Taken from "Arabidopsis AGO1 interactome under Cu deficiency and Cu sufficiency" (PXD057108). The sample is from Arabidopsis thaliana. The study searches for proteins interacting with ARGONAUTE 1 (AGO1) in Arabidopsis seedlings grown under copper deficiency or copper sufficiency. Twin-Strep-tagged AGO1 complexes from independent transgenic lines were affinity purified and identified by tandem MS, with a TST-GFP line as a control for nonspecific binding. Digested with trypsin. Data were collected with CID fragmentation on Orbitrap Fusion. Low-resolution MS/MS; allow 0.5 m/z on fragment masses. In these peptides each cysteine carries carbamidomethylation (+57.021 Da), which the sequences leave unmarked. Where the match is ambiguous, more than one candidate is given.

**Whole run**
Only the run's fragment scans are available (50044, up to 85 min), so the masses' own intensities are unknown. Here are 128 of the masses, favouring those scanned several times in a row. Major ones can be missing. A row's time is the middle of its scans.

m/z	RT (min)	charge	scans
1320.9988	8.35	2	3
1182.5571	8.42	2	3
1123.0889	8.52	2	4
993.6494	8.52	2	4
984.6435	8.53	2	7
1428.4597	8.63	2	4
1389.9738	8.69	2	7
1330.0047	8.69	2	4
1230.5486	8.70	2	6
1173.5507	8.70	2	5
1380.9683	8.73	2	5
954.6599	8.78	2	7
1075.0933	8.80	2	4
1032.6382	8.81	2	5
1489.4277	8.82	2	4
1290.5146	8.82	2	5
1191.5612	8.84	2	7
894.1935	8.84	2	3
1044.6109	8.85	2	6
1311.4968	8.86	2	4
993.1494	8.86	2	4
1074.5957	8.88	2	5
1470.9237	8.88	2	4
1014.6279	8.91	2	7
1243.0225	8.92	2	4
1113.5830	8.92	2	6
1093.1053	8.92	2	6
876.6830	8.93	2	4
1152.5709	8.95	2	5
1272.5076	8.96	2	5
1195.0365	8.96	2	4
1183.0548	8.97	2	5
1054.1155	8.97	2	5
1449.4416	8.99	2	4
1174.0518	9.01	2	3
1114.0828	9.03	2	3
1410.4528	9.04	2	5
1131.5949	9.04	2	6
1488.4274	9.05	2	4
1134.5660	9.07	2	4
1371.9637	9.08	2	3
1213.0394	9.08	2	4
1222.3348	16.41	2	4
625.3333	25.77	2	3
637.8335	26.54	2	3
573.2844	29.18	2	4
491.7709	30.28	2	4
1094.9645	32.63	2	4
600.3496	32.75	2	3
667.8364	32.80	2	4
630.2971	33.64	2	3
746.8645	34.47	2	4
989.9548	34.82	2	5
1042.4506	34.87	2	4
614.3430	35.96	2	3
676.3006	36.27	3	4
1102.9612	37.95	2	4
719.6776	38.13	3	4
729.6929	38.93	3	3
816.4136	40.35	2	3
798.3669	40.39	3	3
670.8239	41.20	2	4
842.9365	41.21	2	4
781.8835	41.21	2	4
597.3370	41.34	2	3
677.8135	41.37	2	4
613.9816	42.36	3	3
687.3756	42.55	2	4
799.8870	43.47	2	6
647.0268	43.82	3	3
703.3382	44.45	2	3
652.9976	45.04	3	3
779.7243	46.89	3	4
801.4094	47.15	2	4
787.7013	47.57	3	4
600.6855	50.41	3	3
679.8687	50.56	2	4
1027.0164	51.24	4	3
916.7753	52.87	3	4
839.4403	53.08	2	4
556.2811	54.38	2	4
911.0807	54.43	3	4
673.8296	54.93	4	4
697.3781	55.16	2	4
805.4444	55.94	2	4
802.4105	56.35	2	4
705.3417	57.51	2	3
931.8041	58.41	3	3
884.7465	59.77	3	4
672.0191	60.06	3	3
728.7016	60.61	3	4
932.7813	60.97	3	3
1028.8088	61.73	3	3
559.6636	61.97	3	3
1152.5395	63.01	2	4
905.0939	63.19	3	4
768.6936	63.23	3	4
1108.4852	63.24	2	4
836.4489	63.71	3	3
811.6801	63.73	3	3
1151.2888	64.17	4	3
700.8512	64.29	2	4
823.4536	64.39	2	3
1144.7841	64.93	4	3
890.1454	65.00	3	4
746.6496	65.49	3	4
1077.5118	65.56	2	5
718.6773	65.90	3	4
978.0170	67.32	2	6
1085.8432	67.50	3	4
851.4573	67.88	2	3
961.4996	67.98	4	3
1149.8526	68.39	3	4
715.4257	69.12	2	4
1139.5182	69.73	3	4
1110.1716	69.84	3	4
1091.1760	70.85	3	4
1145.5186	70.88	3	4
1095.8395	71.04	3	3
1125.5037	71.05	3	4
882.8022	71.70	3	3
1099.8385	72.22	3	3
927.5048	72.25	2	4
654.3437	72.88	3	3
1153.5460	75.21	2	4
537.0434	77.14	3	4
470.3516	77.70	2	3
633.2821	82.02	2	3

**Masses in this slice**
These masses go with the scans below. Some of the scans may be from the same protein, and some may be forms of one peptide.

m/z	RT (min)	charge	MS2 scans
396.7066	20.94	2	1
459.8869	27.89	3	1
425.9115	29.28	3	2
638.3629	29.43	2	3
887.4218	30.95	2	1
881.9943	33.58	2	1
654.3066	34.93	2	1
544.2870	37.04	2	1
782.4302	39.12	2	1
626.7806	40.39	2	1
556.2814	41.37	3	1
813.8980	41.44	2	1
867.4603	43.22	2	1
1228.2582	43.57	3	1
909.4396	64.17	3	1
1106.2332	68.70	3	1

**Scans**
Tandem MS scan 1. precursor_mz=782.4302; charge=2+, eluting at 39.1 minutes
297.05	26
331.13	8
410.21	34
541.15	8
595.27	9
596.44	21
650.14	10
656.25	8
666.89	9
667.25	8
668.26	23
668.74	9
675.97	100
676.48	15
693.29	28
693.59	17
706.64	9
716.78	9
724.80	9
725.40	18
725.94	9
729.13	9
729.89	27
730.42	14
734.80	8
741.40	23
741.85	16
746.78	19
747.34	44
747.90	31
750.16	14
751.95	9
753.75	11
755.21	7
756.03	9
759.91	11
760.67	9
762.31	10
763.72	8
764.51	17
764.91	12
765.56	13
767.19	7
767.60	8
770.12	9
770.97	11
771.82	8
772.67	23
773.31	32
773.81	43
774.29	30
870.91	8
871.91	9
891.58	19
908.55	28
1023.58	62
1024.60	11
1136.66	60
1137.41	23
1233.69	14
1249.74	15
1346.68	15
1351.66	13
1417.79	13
Fragment ions:
410.21  b4-H2O
596.44  y5
656.25  b6
675.97  y12 2+
676.48  y6-NH3
693.59  y6
725.40  y13 2+
773.81  precursor-H2O 2+
908.55  y8
1023.58  y9
1024.60  y9 M+1
1136.66  y10
1233.69  b11
1249.74  y11
1346.68  b12
1417.79  b13
Call: NVTILDQSPHQLAK [0.99]
Protein: 2-methyl-6-phytyl-1,4-hydroquinone methyltransferase, chloroplastic (VTE3, Q9LY74)

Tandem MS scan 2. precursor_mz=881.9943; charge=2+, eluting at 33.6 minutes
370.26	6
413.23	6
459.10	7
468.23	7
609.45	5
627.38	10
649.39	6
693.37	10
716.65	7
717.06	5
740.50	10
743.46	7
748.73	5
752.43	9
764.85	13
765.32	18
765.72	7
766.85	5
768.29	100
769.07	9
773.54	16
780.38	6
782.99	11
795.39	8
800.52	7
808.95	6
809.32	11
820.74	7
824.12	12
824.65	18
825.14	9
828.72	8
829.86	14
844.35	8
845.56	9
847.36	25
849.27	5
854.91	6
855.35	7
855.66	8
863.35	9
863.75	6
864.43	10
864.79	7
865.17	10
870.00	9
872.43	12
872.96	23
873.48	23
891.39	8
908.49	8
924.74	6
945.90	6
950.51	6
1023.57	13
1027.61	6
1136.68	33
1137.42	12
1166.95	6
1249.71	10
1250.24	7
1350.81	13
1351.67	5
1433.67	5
Compared with scan 1, the neutral mass is about 199.13 Da heavier. Shared peaks include scan 1's y6, y8, y9, y10 and y11. Shifted by that mass: scan 1's b6 to 855.66 (b8 here).
Fragment ions:
413.23  b4
609.45  b6-H2O
627.38  b6
693.37  y6
740.50  b7
773.54  b14 2+ or y14-H2O 2+
780.38  y7
855.66  b8
872.96  precursor-H2O 2+
908.49  y8
1023.57  y9
1136.68  y10
1249.71  y11
1350.81  y12
1351.67  y12 M+1
Call: AKNVTILDQSPHQLAK [0.99]
Protein: 2-methyl-6-phytyl-1,4-hydroquinone methyltransferase, chloroplastic (VTE3, Q9LY74)

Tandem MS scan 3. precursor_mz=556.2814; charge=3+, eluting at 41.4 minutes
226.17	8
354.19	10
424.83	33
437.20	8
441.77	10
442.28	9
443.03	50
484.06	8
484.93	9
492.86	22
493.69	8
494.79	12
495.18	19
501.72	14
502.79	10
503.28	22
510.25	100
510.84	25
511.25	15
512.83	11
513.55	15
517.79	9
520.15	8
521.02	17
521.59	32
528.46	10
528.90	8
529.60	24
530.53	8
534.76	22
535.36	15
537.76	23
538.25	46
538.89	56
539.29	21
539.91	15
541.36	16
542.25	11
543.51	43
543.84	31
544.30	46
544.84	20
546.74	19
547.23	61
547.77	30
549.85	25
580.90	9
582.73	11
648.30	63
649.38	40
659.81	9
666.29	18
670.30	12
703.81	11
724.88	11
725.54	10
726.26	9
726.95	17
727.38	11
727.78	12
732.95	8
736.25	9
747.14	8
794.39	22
Fragment ions:
437.20  b8 2+
503.28  y4
510.25  y8 2+
520.15  b5
582.73  b10 2+
648.30  b6
666.29  y5
747.14  b13 2+
794.39  y6
Call: NPNPPQPQQYLQSR [0.90]
Protein: DEAD-box ATP-dependent RNA helicase 6 (RH6, Q94BV4)

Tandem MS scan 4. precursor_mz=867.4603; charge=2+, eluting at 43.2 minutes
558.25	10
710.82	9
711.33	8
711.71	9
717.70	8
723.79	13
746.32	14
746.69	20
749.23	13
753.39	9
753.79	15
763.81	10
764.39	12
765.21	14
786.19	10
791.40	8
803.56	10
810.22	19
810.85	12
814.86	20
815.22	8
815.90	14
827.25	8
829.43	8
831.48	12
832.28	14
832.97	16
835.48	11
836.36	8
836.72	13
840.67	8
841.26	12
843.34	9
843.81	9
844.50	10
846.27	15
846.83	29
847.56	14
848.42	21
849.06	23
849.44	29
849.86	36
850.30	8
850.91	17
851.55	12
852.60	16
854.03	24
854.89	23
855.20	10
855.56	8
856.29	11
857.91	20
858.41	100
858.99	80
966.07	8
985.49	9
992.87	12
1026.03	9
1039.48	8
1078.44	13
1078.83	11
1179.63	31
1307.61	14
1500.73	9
Fragment ions:
746.69  y13 2+
764.39  y6
858.41  precursor-H2O 2+
1078.44  y9
1179.63  y10
1307.61  y11
1500.73  b13
Call: ELALQTSQVCKELSK [0.99]
Protein: DEAD-box ATP-dependent RNA helicase 6 (RH6, Q94BV4) (or a close relative)

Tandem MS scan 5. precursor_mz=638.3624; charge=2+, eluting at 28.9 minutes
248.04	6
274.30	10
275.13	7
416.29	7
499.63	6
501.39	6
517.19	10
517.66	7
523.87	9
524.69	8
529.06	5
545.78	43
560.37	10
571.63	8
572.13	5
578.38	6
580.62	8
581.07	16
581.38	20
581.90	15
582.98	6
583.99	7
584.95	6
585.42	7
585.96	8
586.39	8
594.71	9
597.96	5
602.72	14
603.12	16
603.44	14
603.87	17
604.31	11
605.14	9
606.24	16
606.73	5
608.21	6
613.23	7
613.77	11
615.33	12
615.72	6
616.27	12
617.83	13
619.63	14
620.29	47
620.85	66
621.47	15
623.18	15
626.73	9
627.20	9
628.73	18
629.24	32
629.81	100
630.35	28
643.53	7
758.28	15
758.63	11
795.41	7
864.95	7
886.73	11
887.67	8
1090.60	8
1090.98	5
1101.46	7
Fragment ions:
416.29  y3
501.39  b5-NH3
545.78  y9 2+
581.38  y10 2+
615.33  b6-H2O
616.27  b6-NH3
629.81  precursor-H2O 2+
643.53  y5
758.28  y6
886.73  y7
887.67  y7 M+1
1090.60  y9
1101.46  b10
Call: NAGFKDVQLKR [0.99]
Protein: 2-methyl-6-phytyl-1,4-hydroquinone methyltransferase, chloroplastic (VTE3, Q9LY74)

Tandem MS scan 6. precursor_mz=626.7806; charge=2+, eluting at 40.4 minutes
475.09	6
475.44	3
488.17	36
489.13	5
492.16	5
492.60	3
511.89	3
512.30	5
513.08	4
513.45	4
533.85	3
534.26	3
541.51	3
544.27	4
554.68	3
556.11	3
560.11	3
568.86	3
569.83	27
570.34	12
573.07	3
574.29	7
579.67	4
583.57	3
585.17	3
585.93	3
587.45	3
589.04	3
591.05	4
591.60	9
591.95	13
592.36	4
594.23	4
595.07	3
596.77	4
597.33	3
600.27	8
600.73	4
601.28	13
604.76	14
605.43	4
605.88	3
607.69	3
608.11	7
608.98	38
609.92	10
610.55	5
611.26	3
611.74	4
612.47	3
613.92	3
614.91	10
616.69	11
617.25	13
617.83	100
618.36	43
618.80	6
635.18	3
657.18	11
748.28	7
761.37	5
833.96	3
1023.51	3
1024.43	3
Fragment ions:
475.09  b4-NH3
488.17  y4
489.13  y4 M+1
492.16  b4
601.28  y5
617.83  precursor-H2O 2+
635.18  b5-NH3
748.28  b6-NH3
761.37  y6
1023.51  y8
Call: QTFDCLPDEK [0.90]
Protein: GEM-like protein 1 (FIP1, Q9SE96)

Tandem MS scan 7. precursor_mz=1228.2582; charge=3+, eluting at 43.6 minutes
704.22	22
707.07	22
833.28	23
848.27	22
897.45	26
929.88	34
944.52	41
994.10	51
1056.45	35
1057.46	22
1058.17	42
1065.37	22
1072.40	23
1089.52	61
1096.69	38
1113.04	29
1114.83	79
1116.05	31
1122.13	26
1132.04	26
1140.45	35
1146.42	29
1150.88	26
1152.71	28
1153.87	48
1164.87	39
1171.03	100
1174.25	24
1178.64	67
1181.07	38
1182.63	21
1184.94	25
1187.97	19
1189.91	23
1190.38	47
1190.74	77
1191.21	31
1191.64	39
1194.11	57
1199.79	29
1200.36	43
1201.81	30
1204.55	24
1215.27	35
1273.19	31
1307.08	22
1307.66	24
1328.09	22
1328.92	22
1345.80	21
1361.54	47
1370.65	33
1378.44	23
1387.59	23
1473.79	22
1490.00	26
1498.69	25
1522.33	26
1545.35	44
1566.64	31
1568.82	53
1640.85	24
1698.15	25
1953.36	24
Fragment ions:
704.22  y5
833.28  y6
929.88  y14 2+
994.10  y15 2+
1058.17  y16 2+
1072.40  y8-NH3
1089.52  y8
1096.69  b18-H2O 2+
1113.04  y17-H2O 2+
1122.13  y17 2+
1178.64  y18 2+
1182.63  b10-NH3
1307.08  y20 2+
1345.80  y10
1361.54  b22 2+
1370.65  y21 2+
1473.79  y11
1498.69  y23 2+
1545.35  b25-H2O 2+
1568.82  b13
Call: GYPQQIQQQQQLQQQQQ(+0.98)QQQQQQEQQWSR [0.30]; GYPQQIQQQQQLQQQQQQ(+0.98)QQQQQEQQWSR [0.30]; GYPQQIQQQQQLQQQQ(+0.98)QQQQQQQEQQWSR [0.15]
Protein: DEAD-box ATP-dependent RNA helicase 6 (RH6, Q94BV4), if the peptide is right

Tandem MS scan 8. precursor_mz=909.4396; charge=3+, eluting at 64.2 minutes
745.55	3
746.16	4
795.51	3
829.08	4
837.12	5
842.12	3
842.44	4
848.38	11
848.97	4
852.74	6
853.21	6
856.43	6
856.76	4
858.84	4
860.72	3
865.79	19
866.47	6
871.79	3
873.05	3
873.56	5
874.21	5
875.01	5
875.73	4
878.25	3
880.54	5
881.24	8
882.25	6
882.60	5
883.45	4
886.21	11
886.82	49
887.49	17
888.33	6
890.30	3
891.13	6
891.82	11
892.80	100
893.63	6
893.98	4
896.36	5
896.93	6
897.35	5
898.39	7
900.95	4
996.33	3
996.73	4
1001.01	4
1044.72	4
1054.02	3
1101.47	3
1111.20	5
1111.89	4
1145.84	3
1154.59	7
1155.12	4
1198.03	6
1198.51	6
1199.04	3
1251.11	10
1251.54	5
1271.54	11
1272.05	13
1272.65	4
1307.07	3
Fragment ions:
848.38  y13 2+ or y21 3+
891.82  y14 2+
1272.05  y21 2+
Call: LAFSSDNPLSYKEGEQTLWSYYK [0.90]
Protein: GEM-like protein 1 (FIP1, Q9SE96)

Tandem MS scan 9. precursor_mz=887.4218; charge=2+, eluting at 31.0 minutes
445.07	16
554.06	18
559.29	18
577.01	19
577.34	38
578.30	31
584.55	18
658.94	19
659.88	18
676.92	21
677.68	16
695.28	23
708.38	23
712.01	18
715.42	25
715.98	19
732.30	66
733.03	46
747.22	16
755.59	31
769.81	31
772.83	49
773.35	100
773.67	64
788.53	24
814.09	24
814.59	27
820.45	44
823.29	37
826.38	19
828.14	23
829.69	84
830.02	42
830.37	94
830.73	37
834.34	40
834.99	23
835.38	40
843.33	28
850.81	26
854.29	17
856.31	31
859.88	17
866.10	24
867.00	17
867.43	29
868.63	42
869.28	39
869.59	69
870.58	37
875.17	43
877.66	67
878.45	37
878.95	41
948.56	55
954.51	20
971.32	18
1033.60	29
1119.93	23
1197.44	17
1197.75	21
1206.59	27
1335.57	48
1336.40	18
Fragment ions:
559.29  y5-H2O
577.34  y5
732.30  y12 2+
814.09  y13 2+
820.45  y7
826.38  b6
948.56  y8
954.51  b7
1197.75  b9
1206.59  y10
1335.57  y11
1336.40  y11 M+1
Call: FYKEEEKNEPDFAK [0.99]
Protein: Phosphoglycerate kinase 2, chloroplastic (At1g56190, P50318)

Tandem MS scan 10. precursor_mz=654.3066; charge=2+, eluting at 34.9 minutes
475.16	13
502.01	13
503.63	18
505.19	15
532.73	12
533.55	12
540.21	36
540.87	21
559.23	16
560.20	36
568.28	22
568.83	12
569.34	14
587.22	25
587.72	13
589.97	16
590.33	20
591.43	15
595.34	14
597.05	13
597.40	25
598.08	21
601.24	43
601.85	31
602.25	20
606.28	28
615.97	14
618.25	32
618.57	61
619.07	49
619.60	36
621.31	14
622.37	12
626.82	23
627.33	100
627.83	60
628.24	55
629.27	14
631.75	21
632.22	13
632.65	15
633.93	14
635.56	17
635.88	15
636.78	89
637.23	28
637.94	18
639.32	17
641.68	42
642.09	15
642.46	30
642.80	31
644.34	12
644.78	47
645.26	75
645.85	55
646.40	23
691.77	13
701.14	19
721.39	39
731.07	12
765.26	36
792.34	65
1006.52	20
Fragment ions:
475.16  y3
587.22  b6
590.33  y4
645.26  precursor-H2O 2+
721.39  y5
792.34  y6
1006.52  y8
Call: TAETLAMDYHR [0.99]
Protein: UDP-glucuronic acid decarboxylase 1 (UXS1, Q8VZC0)

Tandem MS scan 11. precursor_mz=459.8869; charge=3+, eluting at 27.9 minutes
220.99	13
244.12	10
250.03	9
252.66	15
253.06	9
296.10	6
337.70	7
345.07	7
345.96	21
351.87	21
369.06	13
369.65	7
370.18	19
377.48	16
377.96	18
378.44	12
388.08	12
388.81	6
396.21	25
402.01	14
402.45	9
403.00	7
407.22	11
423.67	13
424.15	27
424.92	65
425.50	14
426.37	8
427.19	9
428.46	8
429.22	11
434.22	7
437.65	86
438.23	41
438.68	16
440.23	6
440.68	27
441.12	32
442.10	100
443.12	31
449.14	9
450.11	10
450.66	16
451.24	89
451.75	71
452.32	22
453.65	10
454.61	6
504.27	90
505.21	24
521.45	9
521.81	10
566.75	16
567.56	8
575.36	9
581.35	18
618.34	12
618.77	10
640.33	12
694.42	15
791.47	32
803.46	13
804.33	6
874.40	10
Fragment ions:
244.12  y2
369.65  y6 2+
402.45  b8 2+
407.22  y3
427.19  y7 2+
437.65  b9 2+
438.23  b5
504.27  y4
505.21  y4 M+1
575.36  y5
618.34  y11 2+
640.33  b7
803.46  b8
804.33  b8 M+1
874.40  b9
Call: AAAHSSDYAPYPK [0.99]
Protein: GEM-like protein 1 (FIP1, Q9SE96)

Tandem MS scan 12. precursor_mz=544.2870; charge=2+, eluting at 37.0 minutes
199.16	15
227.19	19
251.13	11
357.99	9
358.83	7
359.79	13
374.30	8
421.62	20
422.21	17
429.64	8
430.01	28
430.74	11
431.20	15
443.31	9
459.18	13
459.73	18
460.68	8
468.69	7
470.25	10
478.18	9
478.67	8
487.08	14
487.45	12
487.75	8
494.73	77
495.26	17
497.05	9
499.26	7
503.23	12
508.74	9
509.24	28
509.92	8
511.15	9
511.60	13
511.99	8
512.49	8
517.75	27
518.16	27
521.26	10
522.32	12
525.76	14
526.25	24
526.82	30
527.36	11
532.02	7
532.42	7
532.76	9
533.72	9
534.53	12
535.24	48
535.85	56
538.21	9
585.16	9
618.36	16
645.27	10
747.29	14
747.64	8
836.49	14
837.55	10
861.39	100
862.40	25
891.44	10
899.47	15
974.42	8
Fragment ions:
199.16  a2
227.19  b2
374.30  y4
470.25  b4
487.75  y9 2+
503.23  y5
535.24  precursor-H2O 2+
618.36  y6
747.29  y7
861.39  y8
862.40  y8 M+1
899.47  b8
974.42  y9
Call: ILNEDEGKGL [0.99]
Protein: UDP-glucuronic acid decarboxylase 1 (UXS1, Q8VZC0)

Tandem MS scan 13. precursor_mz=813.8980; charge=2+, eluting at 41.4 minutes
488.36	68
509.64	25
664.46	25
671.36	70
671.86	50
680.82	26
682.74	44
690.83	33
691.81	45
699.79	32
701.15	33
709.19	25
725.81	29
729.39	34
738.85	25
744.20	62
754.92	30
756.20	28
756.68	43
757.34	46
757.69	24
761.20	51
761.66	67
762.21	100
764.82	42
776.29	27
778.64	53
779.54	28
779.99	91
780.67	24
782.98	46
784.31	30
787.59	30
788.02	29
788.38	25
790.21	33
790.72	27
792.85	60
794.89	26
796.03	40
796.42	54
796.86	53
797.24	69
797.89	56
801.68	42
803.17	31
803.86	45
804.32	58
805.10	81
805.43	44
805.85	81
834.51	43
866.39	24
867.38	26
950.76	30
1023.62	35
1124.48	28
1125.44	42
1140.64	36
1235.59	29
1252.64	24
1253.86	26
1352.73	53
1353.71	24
Compared with scan 6, this peptide measures about 374.23 Da heavier. The peaks in common include scan 6's y4, y6 and y8. Shifted by that mass: scan 6's b4 to 866.39 (b7 here).
Fragment ions:
488.36  y4
761.66  y6
805.10  precursor-H2O 2+
866.39  b7
1023.62  y8
1124.48  y9
1235.59  y10-NH3
1252.64  y10
Call: VFKQTFDCLPDEK [0.99]
Protein: GEM-like protein 1 (FIP1, Q9SE96)

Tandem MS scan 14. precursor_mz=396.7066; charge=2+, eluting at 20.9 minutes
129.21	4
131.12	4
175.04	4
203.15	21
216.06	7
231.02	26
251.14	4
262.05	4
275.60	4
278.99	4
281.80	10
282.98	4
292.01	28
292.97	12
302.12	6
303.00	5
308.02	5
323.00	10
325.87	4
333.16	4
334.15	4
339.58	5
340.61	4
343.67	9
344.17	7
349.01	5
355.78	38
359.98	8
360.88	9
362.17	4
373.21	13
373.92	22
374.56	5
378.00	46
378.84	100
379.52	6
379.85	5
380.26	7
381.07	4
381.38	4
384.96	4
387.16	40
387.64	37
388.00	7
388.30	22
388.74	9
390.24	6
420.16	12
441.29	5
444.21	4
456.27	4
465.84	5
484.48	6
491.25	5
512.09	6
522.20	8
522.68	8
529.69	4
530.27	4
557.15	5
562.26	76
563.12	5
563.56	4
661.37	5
Fragment ions:
175.04  y1
203.15  a2
231.02  b2
262.05  y2
281.80  y6 2+
302.12  b3
349.01  y3
373.21  b4
387.64  precursor-H2O 2+
420.16  y4
444.21  b5
491.25  y5
562.26  y6
563.12  y6 M+1
661.37  y7
Call: MVAAASSR [0.99]
Protein: SH3 domain-containing protein (TASH3, F4IL68)

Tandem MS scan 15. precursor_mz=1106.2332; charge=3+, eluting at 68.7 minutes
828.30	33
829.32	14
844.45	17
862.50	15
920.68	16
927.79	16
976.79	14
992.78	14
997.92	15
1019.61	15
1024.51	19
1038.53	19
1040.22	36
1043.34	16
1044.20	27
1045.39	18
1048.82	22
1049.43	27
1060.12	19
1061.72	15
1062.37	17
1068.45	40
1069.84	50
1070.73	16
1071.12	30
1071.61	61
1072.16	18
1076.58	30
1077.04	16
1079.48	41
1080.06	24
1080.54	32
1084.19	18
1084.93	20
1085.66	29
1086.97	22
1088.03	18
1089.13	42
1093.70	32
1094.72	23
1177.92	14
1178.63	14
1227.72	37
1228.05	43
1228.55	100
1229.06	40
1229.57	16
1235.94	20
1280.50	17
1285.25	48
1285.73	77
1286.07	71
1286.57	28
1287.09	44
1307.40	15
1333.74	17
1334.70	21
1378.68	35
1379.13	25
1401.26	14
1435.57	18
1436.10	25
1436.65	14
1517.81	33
Fragment ions:
844.45  b8-H2O
862.50  b8
1068.45  y28 3+
1079.48  y18 2+
1228.05  y21 2+
1285.25  y22 2+
1334.70  y23 2+
1378.68  y24 2+
1435.57  y25 2+
Call: LAVYNSVDPSLAPSLLMLNQQCEDRNVLR with an M+1 precursor [0.65]; LAVYNSVDPSLAPSLLMLNQQCEDRN(+0.98)VLR [0.10]; LAVYNSVDPSLAPSLLMLN(+0.98)QQCEDRNVLR [0.05]
Protein: SH3 domain-containing protein (TASH3, F4IL68), if the peptide is right

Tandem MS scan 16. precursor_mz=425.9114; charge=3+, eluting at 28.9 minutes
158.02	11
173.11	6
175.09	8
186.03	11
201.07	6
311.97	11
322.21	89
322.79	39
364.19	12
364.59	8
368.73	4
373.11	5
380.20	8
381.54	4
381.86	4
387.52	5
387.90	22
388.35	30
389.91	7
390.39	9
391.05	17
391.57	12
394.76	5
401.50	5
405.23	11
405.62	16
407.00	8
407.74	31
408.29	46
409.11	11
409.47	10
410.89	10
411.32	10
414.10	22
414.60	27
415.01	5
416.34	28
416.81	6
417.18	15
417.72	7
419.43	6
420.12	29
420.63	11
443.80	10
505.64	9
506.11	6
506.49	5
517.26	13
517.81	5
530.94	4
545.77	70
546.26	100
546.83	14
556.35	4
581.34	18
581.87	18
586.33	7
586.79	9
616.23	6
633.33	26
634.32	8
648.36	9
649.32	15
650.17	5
The same neutral mass as scan 5, at another charge and at about the same time. Shared peaks include that scan's y3, y9 2+ and y10 2+.
Fragment ions:
158.02  a2 or y1-NH3
175.09  y1
186.03  b2
322.21  y5 2+
388.35  y10 3+
390.39  b4
416.34  y3
420.12  precursor-H2O 3+
443.80  y7 2+
517.26  y8 2+
546.26  y9 2+
581.34  y10 2+
633.33  b6
634.32  b6 M+1
Call: NAGFKDVQLKR [0.99]
Protein: 2-methyl-6-phytyl-1,4-hydroquinone methyltransferase, chloroplastic (VTE3, Q9LY74)

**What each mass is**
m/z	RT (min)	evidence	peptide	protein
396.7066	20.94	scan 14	MVAAASSR	TASH3
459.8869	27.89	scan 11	AAAHSSDYAPYPK	FIP1
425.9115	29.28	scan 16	NAGFKDVQLKR	VTE3
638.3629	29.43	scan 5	NAGFKDVQLKR	VTE3
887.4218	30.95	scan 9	FYKEEEKNEPDFAK	At1g56190
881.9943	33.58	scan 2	AKNVTILDQSPHQLAK	VTE3
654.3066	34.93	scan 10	TAETLAMDYHR	UXS1
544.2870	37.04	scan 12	ILNEDEGKGL	UXS1
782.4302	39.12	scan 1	NVTILDQSPHQLAK	VTE3
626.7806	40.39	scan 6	QTFDCLPDEK	FIP1
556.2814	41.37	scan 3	NPNPPQPQQYLQSR	RH6
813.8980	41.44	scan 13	VFKQTFDCLPDEK	FIP1
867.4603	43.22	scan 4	ELALQTSQVCKELSK	RH6 (or a close relative)
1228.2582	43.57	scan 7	GYPQQIQQQQQLQQQQQ(+0.98)QQQQQQEQQWSR (only a guess)	RH6, if the peptide is right
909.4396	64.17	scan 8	LAFSSDNPLSYKEGEQTLWSYYK	FIP1
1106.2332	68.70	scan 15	LAVYNSVDPSLAPSLLMLNQQCEDRNVLR with an M+1 precursor (uncertain)	TASH3, if the peptide is right

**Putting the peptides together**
- Scans 1, 2, 5 and 16: 3 peptides of 2-methyl-6-phytyl-1,4-hydroquinone methyltransferase, chloroplastic (VTE3, Q9LY74). These scans cover residues 134-149 and 243-253 of its 338 residues.
- Scans 3 and 4: 2 peptides of DEAD-box ATP-dependent RNA helicase 6 (RH6, Q94BV4). These scans cover residues 30-43 and 233-247 of its 528 residues. 1 of the peptides could also come from a close relative. Scan 7 may belong here too.
- Scans 6, 8, 11 and 13: 4 peptides of GEM-like protein 1 (FIP1, Q9SE96). These scans cover residues 25-37, 139-151 and 178-200 of its 259 residues.
- Scans 10 and 12: 2 peptides of UDP-glucuronic acid decarboxylase 1 (UXS1, Q8VZC0). These scans cover residues 268-278 and 426-435 of its 435 residues.